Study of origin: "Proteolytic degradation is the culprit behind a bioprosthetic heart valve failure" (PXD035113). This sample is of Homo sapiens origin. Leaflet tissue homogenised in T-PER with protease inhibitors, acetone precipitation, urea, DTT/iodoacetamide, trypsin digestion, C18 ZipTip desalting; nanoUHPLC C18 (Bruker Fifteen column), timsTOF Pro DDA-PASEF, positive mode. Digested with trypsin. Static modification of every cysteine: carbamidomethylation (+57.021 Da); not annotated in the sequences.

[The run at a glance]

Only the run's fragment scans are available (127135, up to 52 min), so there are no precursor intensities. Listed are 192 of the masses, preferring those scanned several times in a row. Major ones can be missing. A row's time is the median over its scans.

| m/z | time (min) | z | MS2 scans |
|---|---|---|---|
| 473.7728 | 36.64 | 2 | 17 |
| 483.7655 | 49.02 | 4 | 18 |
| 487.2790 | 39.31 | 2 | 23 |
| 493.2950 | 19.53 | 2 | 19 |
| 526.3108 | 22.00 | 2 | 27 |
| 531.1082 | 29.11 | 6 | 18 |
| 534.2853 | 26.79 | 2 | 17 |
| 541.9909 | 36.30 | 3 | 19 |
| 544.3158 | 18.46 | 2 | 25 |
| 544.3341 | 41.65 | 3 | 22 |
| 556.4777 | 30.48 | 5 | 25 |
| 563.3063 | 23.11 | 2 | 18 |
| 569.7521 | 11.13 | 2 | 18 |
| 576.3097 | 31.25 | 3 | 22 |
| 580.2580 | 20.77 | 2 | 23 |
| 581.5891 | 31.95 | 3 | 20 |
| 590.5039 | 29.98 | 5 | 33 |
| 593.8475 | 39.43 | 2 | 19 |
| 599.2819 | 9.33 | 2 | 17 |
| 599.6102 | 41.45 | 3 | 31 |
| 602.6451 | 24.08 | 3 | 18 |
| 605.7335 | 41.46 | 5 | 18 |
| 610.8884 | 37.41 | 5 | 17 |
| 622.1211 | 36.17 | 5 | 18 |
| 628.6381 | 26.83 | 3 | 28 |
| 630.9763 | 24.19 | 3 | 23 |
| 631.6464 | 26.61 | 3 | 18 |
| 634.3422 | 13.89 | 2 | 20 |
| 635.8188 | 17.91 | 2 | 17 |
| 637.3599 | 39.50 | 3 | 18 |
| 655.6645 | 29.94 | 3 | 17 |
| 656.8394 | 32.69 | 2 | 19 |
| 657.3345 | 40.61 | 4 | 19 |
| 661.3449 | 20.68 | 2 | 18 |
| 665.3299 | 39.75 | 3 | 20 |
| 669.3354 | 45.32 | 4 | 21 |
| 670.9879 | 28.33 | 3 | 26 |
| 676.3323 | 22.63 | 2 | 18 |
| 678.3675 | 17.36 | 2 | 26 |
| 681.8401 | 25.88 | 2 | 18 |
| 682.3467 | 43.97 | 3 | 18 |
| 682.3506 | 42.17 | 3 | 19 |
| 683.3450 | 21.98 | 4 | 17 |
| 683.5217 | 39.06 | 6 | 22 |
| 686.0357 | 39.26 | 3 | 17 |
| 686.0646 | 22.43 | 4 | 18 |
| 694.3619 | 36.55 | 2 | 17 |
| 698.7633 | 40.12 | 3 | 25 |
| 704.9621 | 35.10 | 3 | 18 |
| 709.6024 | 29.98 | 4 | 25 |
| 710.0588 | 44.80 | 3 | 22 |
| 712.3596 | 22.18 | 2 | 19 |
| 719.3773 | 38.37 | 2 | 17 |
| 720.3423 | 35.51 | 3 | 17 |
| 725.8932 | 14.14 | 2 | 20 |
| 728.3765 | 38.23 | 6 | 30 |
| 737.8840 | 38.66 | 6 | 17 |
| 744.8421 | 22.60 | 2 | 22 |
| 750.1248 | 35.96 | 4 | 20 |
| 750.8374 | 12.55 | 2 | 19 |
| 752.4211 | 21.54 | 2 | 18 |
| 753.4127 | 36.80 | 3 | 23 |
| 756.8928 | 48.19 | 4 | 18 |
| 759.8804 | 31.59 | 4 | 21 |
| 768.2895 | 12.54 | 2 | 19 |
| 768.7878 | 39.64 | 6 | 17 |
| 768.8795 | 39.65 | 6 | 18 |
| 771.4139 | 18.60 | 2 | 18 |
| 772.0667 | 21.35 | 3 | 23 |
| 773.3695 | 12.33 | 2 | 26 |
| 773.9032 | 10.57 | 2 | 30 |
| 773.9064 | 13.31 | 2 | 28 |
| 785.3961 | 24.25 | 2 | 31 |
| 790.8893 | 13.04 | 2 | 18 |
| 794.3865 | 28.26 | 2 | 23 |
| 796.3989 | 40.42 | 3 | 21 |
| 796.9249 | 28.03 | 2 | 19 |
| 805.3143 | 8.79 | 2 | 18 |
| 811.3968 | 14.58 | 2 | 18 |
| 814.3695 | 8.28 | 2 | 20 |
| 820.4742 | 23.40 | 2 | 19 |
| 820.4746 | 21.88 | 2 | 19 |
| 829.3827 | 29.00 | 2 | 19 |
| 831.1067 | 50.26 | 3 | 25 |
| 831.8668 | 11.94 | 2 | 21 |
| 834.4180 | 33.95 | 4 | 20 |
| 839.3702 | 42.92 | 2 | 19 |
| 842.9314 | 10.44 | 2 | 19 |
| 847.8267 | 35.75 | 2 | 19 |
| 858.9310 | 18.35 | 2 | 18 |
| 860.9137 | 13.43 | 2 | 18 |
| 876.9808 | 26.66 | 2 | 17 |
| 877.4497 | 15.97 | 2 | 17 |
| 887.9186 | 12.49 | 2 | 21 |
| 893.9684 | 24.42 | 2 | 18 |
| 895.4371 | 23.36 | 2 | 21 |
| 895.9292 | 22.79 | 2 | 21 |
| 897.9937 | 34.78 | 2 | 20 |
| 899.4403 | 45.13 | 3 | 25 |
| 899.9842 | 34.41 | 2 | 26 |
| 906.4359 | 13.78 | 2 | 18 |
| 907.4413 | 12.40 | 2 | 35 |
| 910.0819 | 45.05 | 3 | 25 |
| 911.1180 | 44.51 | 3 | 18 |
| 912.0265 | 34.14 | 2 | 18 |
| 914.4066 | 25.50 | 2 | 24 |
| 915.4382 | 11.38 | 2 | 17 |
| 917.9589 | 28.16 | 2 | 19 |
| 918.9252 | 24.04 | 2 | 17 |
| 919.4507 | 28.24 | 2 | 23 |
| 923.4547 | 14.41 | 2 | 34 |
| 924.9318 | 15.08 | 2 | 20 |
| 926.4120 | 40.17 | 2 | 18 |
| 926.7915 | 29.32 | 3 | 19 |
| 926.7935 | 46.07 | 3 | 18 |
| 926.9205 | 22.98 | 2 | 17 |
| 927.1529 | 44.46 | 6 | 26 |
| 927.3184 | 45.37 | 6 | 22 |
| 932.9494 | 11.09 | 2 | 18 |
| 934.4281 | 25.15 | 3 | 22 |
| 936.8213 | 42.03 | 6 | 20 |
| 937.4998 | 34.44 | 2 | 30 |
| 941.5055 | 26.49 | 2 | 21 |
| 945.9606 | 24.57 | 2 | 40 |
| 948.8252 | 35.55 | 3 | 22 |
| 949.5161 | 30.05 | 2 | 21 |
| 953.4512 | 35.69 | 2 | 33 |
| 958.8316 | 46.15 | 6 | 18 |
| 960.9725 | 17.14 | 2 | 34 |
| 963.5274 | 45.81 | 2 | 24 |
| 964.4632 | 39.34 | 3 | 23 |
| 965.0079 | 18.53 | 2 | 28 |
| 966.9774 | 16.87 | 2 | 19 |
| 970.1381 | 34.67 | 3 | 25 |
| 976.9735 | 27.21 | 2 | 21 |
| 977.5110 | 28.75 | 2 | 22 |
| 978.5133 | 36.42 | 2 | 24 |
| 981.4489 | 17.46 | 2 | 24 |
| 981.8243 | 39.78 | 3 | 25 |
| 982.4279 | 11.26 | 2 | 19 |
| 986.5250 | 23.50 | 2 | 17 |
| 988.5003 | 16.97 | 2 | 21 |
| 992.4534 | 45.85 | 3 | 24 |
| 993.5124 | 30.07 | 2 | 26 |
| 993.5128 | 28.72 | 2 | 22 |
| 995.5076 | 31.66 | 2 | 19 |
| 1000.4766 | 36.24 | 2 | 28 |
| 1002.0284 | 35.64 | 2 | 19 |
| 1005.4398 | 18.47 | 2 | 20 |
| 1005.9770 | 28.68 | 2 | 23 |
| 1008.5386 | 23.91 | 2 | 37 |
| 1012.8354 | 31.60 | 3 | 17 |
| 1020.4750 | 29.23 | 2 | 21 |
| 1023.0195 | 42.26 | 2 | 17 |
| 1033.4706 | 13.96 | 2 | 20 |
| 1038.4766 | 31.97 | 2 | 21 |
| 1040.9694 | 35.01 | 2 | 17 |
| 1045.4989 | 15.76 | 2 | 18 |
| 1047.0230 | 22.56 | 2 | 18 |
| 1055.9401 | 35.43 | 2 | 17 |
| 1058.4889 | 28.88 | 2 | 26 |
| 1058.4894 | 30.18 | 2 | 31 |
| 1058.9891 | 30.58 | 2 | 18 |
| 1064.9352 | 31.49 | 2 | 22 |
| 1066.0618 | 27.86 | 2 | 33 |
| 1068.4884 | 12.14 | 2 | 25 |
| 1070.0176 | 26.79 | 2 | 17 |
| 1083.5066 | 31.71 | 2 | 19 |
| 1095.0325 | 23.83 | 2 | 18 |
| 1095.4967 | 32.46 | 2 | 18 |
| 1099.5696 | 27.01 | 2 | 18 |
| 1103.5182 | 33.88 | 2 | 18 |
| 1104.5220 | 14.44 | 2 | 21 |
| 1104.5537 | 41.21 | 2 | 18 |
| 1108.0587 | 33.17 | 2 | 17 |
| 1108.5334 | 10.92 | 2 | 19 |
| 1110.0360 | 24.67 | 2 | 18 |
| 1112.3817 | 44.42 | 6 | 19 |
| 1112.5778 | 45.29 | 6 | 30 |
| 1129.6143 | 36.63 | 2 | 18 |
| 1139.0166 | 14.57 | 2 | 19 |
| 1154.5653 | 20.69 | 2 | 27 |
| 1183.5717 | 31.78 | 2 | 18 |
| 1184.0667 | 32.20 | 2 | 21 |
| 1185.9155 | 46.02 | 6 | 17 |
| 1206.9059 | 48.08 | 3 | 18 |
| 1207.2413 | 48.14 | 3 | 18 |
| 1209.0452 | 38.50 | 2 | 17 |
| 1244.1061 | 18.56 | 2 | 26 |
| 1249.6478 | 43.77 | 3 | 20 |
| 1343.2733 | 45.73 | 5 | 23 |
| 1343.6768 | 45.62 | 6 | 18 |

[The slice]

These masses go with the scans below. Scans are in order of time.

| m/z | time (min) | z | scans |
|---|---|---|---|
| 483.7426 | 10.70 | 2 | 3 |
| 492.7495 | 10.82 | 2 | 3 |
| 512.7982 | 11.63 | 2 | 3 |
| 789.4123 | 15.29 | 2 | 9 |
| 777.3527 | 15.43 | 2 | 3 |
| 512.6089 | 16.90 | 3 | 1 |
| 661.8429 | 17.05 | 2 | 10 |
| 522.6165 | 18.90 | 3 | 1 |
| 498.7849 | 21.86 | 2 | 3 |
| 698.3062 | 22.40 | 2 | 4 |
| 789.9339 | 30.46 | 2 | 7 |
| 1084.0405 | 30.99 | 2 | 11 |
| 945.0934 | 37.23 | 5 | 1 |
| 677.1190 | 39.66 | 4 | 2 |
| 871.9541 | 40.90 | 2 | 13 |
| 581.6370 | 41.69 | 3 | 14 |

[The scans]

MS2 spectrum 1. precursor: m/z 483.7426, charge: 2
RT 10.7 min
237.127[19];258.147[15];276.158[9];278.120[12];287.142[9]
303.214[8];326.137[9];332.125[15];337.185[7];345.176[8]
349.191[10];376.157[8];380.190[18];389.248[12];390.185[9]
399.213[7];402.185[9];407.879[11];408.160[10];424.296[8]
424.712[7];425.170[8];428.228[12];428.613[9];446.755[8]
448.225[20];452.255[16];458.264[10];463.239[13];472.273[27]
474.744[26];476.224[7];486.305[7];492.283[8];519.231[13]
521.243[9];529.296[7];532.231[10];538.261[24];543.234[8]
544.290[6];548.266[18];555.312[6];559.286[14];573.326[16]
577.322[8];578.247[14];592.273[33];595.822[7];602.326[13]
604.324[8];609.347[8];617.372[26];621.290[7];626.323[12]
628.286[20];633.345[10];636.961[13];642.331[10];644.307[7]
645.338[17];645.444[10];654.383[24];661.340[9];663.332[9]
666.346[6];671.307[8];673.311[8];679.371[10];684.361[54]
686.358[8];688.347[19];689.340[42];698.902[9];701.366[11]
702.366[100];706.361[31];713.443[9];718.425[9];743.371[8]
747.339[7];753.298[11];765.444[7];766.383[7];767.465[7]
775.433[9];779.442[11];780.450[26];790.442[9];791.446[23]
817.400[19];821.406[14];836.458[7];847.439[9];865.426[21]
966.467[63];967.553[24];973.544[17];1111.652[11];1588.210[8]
Best candidate: TYETT[Dehydrated]LEK
Reliability: 80%
Not ruled out: TYET[Dehydrated]TLEK (confidence 5%)
The doubt is over which residue is modified.
Peak identities, taking the likeliest candidate: 276.158 y2 | 472.273 y4 | 573.326 y5 | 702.366 y6 | 865.426 y7 | 578.247 b5 | 258.147 y2-H2O | 555.312 y5-H2O | 684.361 y6-H2O | 424.712 y7-NH3++ | 376.157 b3-H2O | 673.311 b6-H2O | 237.127 a2 | 474.744 parent-H2O++

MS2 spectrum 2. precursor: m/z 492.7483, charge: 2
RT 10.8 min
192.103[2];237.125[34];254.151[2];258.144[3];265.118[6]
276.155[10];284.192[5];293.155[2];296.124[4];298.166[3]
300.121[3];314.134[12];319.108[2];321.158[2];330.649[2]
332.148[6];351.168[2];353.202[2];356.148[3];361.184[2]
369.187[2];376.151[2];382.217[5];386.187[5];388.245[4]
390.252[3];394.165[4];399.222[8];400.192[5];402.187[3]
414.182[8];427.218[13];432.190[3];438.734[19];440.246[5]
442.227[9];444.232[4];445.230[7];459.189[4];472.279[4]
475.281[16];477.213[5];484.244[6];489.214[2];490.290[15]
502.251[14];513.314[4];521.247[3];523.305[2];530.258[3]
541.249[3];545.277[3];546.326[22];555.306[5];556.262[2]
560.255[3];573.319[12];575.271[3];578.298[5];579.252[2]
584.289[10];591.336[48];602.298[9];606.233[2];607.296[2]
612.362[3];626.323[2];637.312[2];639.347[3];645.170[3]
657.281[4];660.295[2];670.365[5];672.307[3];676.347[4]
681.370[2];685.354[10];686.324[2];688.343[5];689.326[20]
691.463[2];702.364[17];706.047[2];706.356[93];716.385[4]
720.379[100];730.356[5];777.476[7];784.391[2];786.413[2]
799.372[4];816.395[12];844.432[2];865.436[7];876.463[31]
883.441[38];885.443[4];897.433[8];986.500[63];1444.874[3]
Best candidate: TYETTLEK
Reliability: 99%
Peak identities: 276.155 y2 | 490.290 y4 | 591.336 y5 | 720.379 y6 | 883.441 y7 | 442.227 y7++ | 265.118 b2 | 394.165 b3 | 258.144 y2-H2O | 472.279 y4-H2O | 573.319 y5-H2O | 702.364 y6-H2O | 865.436 y7-H2O | 376.151 b3-H2O | 237.125 a2 | 484.244 parent-NH3++ | 314.134 int. ETT-H2O | 332.148 int. ETT | 445.230 int. ETTL

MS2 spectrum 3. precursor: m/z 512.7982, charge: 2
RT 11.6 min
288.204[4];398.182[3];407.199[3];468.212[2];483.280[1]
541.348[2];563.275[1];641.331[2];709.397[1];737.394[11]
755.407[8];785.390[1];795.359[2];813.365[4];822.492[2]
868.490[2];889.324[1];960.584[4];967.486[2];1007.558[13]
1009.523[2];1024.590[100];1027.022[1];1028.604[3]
Best candidate: RIPGSPEIR
Reliability: 90%
Peak identities: 288.204 y2 | 755.407 y7 | 868.490 y8 | 737.394 b7 | 641.331 y6-NH3 | 709.397 a7 | 1024.590 parent

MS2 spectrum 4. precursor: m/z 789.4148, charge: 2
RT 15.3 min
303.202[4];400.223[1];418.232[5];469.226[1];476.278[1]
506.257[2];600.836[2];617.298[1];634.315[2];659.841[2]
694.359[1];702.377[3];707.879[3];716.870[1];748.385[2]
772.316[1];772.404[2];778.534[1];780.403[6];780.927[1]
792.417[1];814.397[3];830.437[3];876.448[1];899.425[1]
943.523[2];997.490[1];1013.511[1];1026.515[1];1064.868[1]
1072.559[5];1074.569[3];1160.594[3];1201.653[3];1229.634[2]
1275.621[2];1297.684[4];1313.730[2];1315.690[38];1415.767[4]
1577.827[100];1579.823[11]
Best candidate: TERAMLIEAGSPFR
Reliability: 15%
Not ruled out: INFVGGNKLQ[Deamidated]STGNK (confidence 15%)
The fragments do not clearly separate these candidates.
Peak identities, taking the likeliest candidate: 876.448 y8 | 1072.559 b10 | 617.298 y6-NH3 | 780.403 parent-H2O++

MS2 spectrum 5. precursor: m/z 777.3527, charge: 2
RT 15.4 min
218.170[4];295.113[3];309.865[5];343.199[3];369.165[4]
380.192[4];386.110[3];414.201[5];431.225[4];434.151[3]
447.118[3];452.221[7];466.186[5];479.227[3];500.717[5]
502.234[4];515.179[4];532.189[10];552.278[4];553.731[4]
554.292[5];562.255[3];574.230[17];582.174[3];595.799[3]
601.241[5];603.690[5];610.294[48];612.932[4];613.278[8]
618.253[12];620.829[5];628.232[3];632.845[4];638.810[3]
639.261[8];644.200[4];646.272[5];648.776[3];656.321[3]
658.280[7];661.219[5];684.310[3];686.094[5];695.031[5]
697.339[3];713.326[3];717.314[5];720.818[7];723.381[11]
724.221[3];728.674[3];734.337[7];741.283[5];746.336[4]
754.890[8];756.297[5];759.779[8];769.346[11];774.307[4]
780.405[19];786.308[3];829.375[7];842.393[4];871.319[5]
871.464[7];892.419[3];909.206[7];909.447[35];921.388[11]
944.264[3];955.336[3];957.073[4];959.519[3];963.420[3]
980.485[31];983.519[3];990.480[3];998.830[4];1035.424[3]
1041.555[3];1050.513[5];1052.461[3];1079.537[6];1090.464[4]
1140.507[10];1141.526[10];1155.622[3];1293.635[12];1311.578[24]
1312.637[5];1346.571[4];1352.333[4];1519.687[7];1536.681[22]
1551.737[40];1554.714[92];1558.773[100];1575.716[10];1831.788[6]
Best candidate: LEGNCAEGLGTNYR
Reliability: 99%
Peak identities: 452.221 y3 | 610.294 y5 | 723.381 y6 | 780.405 y7 | 909.447 y8 | 980.485 y9 | 1140.507 y10 | 1311.578 y12 | 720.818 y13++ | 414.201 b4 | 574.230 b5 | 774.307 b7 | 892.419 y8-NH3 | 562.255 y10-NH3++ | 628.232 b6-NH3 | 756.297 b7-H2O

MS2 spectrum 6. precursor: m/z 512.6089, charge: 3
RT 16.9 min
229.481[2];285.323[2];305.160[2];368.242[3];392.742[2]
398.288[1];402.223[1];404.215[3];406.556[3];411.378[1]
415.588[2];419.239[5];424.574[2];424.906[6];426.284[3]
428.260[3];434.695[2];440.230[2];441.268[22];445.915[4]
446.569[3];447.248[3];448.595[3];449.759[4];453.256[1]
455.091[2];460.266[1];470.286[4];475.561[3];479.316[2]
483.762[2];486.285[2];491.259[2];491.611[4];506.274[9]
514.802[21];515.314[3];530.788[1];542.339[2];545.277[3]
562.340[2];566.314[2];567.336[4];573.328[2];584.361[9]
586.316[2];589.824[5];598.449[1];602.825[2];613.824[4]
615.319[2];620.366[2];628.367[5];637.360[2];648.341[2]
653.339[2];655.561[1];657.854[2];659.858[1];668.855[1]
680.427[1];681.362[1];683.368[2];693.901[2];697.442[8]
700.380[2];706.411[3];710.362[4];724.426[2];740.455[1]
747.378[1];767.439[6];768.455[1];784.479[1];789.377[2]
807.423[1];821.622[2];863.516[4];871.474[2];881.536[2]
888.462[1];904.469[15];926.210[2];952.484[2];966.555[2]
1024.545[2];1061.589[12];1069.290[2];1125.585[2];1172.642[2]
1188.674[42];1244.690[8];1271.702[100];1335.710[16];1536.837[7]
Best candidate: SLM[Oxidation]KRPPGFSPFR
Reliability: 98%
Peak identities: 419.239 y3 | 506.274 y4 | 653.339 y5 | 710.362 y6 | 807.423 y7 | 404.215 y7++ | 904.469 y8 | 530.788 y9++ | 1188.674 y10 | 1335.710 y11 | 681.362 b12++ | 305.160 y2-NH3 | 586.316 y10-NH3++ | 1271.702 y11-CH4SO | 615.319 b5-NH3 | 966.555 b9-CH4SO

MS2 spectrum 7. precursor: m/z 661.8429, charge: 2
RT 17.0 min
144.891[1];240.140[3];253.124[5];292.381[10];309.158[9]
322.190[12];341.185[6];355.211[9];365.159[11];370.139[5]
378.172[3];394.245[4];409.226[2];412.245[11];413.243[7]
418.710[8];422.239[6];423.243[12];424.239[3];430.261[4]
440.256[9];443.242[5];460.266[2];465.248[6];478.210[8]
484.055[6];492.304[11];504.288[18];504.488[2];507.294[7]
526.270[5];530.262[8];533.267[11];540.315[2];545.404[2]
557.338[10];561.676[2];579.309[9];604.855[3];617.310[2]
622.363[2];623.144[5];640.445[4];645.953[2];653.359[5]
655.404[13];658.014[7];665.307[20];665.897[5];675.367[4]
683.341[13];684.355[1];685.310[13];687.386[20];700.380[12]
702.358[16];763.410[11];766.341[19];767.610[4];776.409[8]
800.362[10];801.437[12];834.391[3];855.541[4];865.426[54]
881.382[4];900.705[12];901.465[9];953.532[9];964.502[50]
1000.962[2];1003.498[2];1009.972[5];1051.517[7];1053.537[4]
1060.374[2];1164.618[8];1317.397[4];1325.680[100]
Best candidate: GTLSVVTM[Oxidation]YHAK
Reliability: 99%
Peak identities: 355.211 y3 | 665.307 y5 | 766.341 y6 | 865.426 y7 | 964.502 y8 | 1051.517 y9 | 526.270 y9++ | 1164.618 y10 | 557.338 b6 | 702.358 y6-CH4SO | 341.185 b4-H2O | 440.256 b5-H2O

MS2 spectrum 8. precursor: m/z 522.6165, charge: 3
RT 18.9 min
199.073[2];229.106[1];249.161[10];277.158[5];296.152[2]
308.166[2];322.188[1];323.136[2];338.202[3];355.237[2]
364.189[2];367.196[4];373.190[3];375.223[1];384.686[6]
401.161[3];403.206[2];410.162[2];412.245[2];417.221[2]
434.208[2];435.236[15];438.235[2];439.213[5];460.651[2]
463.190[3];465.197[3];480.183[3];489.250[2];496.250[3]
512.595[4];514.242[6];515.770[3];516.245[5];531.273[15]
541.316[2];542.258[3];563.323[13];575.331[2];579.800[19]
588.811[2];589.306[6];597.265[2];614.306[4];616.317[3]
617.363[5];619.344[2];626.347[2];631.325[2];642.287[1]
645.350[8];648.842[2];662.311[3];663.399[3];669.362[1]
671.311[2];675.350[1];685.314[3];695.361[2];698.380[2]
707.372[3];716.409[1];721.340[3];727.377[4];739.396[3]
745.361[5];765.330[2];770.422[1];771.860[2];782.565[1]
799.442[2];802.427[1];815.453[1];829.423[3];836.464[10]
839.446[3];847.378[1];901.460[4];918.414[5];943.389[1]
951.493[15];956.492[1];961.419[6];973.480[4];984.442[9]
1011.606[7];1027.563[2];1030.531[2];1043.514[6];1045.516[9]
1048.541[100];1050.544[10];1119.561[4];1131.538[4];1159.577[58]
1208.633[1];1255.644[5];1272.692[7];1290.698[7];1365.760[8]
Best candidate: YLIQPDSSVKPYR
Reliability: 99%
Peak identities: 435.236 y3 | 563.323 y4 | 375.223 y6++ | 836.464 y7 | 951.493 y8 | 1048.541 y9 | 588.811 y10++ | 645.350 y11++ | 277.158 b2 | 1030.531 y9-H2O | 515.770 y9-H2O++ | 1159.577 y10-NH3 | 579.800 y10-H2O++ | 249.161 a2 | 355.237 int. LIQ

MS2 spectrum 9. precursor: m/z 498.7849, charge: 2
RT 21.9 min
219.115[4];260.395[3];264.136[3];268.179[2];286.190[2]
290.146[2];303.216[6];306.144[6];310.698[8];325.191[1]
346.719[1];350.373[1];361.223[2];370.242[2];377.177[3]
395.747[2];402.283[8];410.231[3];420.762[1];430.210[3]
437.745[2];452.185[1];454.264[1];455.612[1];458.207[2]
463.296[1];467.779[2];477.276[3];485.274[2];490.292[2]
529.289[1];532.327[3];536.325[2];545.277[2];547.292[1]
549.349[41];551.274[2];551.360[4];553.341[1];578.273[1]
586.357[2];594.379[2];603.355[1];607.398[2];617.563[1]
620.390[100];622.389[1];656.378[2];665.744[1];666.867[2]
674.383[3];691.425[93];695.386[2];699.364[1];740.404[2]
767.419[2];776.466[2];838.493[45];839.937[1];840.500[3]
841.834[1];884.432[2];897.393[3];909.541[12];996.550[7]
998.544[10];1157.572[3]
Best candidate: SAFAAFVKR
Reliability: 99%
Peak identities: 303.216 y2 | 402.283 y3 | 549.349 y4 | 620.390 y5 | 310.698 y5++ | 691.425 y6 | 838.493 y7 | 909.541 y8 | 306.144 b3 | 377.177 b4 | 286.190 y2-NH3 | 532.327 y4-NH3 | 603.355 y5-NH3 | 430.210 b5-H2O | 219.115 int. AF

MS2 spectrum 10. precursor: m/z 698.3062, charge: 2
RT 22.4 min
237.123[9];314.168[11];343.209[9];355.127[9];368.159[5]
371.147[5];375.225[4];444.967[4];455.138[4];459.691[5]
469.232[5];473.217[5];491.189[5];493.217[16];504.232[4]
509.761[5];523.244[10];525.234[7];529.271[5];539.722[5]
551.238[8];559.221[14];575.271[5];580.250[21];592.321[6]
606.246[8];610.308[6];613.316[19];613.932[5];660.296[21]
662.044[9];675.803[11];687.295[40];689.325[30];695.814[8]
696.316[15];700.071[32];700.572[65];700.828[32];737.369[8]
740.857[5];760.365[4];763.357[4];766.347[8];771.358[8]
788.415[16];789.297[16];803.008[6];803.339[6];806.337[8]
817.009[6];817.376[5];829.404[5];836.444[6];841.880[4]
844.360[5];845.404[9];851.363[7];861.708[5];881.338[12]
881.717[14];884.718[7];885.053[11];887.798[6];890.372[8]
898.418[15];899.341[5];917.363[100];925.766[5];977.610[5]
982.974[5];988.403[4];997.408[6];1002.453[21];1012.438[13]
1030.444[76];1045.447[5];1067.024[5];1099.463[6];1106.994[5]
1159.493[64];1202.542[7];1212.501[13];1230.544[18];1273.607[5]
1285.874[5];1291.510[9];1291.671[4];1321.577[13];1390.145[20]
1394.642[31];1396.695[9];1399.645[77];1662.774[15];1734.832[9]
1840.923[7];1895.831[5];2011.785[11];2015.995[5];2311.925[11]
Best candidate: TEHYEEQIEAF
Reliability: 99%
Peak identities: 237.123 y2 | 368.159 b3 | 789.297 b6 | 917.363 b7 | 1030.444 b8 | 1159.493 b9 | 580.250 b9++ | 1230.544 b10 | 899.341 b7-H2O | 1012.438 b8-H2O | 1212.501 b10-H2O | 1002.453 a8

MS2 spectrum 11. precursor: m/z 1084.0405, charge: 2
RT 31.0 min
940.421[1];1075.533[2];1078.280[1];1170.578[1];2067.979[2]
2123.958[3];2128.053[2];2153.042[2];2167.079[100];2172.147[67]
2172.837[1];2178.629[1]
Best candidate: [Gln->pyro-Glu]-QLGLPGPPDVPDHAAYHPFR
Reliability: 60%
Peak identities: 1075.533 parent-NH3++ | 2167.079 parent

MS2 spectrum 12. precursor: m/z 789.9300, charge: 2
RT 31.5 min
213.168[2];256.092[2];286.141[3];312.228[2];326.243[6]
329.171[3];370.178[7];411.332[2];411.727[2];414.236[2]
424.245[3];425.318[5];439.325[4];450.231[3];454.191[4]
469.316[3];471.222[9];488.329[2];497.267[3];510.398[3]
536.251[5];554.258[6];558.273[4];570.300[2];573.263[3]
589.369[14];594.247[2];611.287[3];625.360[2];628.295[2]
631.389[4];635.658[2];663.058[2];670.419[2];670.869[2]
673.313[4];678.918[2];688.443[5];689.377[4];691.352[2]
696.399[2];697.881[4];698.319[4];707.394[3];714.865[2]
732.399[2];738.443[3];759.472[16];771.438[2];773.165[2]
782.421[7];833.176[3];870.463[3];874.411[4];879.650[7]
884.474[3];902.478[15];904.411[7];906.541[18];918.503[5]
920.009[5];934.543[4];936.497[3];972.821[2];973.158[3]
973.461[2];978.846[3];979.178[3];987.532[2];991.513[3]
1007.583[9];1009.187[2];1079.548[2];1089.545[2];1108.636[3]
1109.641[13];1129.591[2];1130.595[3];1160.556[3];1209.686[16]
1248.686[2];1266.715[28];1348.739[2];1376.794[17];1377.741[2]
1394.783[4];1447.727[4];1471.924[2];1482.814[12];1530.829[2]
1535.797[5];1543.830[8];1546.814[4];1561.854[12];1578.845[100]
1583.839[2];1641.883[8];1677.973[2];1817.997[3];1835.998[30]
Best candidate: PSQGTTTFAVTSILR
Reliability: 99%
Peak identities: 589.369 y5 | 688.443 y6 | 759.472 y7 | 906.541 y8 | 1007.583 y9 | 1108.636 y10 | 1209.686 y11 | 1266.715 y12 | 1394.783 y13 | 697.881 y13++ | 370.178 b4 | 471.222 b5 | 673.313 b7 | 670.419 y6-H2O | 1248.686 y12-H2O | 1377.741 y13-NH3 | 689.377 y13-NH3++ | 732.399 y14-H2O++ | 454.191 b5-NH3 | 554.258 b6-H2O | 874.411 b9-NH3 | 973.461 b10-NH3 | 1160.556 b12-H2O | 1578.845 parent

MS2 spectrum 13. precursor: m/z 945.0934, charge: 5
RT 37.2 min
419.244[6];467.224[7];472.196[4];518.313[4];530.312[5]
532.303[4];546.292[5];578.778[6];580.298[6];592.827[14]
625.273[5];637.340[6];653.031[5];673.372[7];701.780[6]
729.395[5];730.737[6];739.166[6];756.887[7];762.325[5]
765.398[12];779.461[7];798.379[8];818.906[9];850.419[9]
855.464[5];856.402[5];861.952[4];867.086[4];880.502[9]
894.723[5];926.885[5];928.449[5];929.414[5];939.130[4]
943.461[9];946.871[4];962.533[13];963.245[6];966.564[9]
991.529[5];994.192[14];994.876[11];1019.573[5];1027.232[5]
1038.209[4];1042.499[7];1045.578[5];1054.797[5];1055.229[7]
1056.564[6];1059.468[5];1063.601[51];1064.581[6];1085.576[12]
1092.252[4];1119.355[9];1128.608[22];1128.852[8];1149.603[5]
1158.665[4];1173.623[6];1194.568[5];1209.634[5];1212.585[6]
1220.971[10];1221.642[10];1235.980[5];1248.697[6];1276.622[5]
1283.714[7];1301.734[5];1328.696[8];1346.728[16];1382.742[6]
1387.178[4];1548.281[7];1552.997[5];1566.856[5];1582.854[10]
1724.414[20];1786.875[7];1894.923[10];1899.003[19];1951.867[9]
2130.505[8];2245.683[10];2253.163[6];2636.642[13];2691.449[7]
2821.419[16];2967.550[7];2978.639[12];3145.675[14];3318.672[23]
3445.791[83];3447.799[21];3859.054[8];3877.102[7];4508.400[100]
Best candidate: no reliable match

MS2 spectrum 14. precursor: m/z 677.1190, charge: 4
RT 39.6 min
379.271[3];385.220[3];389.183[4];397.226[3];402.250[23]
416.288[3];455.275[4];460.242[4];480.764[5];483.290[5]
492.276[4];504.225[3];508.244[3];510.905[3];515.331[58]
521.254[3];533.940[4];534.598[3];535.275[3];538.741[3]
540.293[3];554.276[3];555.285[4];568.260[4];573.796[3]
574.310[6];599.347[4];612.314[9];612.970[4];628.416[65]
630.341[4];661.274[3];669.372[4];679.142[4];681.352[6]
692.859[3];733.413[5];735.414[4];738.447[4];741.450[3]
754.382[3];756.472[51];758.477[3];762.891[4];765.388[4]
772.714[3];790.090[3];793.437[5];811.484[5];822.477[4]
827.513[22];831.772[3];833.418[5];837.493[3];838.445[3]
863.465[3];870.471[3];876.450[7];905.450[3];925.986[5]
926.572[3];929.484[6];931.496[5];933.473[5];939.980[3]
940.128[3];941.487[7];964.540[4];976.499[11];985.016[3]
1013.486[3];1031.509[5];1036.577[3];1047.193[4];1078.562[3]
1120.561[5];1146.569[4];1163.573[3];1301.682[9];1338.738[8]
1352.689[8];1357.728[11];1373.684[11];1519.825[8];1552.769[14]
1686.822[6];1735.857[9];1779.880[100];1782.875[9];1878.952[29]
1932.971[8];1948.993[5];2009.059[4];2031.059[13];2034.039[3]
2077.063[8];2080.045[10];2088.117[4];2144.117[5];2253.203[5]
Best candidate: TGFTPLHIAAHYENLNVAQLLLNR
Reliability: 90%
Peak identities: 402.250 y3 | 515.331 y4 | 628.416 y5 | 756.472 y6 | 827.513 y7 | 926.572 y8 | 754.382 b7 | 1552.769 b14 | 833.418 b15++ | 1779.880 b16 | 1878.952 b17 | 939.980 b17++ | 385.220 y3-NH3 | 455.275 y8-NH3++ | 389.183 b4-H2O | 1932.971 b18-NH3

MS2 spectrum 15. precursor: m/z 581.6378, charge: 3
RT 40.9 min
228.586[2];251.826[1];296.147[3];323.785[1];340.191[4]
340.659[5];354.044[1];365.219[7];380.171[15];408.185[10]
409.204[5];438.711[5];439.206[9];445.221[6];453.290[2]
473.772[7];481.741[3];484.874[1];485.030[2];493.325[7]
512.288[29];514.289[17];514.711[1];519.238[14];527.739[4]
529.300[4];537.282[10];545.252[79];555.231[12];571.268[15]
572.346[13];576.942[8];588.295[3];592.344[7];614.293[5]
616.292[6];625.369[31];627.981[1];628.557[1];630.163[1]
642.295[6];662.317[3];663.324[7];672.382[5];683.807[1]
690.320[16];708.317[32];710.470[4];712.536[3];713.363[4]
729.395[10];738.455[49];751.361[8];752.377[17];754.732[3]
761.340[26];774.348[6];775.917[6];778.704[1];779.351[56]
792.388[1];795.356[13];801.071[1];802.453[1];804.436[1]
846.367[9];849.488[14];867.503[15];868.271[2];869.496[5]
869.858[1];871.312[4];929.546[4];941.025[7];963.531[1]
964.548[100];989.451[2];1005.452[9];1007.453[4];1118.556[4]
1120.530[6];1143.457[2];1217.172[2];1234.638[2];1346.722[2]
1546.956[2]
Best candidate: HPYFYAPELLFFAK
Reliability: 99%
Peak identities: 365.219 y3 | 512.288 y4 | 625.369 y5 | 738.455 y6 | 867.503 y7 | 964.548 y8 | 545.252 b4 | 708.317 b5 | 779.351 b6 | 438.711 b7++ | 1005.452 b8 | 849.488 y7-H2O | 473.772 y8-H2O++ | 380.171 b3-H2O | 761.340 b6-H2O | 751.361 a6 | 642.295 int. PYFYA

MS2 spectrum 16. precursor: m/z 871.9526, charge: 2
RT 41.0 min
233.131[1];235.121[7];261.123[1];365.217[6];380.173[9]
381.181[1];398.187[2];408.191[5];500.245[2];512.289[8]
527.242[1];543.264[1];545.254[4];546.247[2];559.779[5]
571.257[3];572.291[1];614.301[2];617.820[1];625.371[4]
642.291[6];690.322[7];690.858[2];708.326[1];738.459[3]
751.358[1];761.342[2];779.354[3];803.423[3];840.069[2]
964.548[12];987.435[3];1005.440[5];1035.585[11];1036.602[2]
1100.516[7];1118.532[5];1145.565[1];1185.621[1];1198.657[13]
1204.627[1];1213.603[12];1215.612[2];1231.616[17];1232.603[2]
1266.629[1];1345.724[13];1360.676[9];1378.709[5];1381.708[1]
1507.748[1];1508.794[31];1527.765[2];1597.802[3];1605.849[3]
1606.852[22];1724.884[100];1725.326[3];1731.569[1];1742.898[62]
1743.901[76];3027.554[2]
The same neutral mass as scan 15, at another charge and at about the same time. The peaks in common include that scan's b5, b6, b8, y3, y4, y5, y6 and y8.
Best candidate: HPYFYAPELLFFAK
Reliability: 99%
Peak identities: 365.217 y3 | 512.289 y4 | 625.371 y5 | 738.459 y6 | 964.548 y8 | 1035.585 y9 | 1198.657 y10 | 1345.724 y11 | 1508.794 y12 | 1605.849 y13 | 803.423 y13++ | 235.121 b2 | 398.187 b3 | 545.254 b4 | 708.326 b5 | 779.354 b6 | 1005.440 b8 | 1118.532 b9 | 559.779 b9++ | 1231.616 b10 | 1378.709 b11 | 380.173 b3-H2O | 527.242 b4-H2O | 761.342 b6-H2O | 987.435 b8-H2O | 1100.516 b9-H2O | 1213.603 b10-H2O | 1360.676 b11-H2O | 1507.748 b12-H2O | 751.358 a6 | 1742.898 parent | 408.191 int. PYF | 571.257 int. PYFY | 642.291 int. PYFYA | 1743.901 parent isotope

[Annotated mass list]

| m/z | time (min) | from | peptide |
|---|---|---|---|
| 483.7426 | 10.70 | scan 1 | TYETT[Dehydrated]LEK (site uncertain) |
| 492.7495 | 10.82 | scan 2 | TYETTLEK |
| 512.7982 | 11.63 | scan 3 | RIPGSPEIR |
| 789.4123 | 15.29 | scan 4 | TERAMLIEAGSPFR (only a guess) |
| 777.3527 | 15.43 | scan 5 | LEGNCAEGLGTNYR |
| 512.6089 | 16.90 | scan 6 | SLM[Oxidation]KRPPGFSPFR |
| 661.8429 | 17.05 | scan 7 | GTLSVVTM[Oxidation]YHAK |
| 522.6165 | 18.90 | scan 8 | YLIQPDSSVKPYR |
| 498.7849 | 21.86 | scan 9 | SAFAAFVKR |
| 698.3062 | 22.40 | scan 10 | TEHYEEQIEAF |
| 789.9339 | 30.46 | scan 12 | PSQGTTTFAVTSILR |
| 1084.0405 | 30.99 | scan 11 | [Gln->pyro-Glu]-QLGLPGPPDVPDHAAYHPFR (uncertain) |
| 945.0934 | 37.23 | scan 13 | unknown |
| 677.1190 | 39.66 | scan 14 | TGFTPLHIAAHYENLNVAQLLLNR |
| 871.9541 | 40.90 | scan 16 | HPYFYAPELLFFAK |
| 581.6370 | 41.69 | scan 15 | HPYFYAPELLFFAK |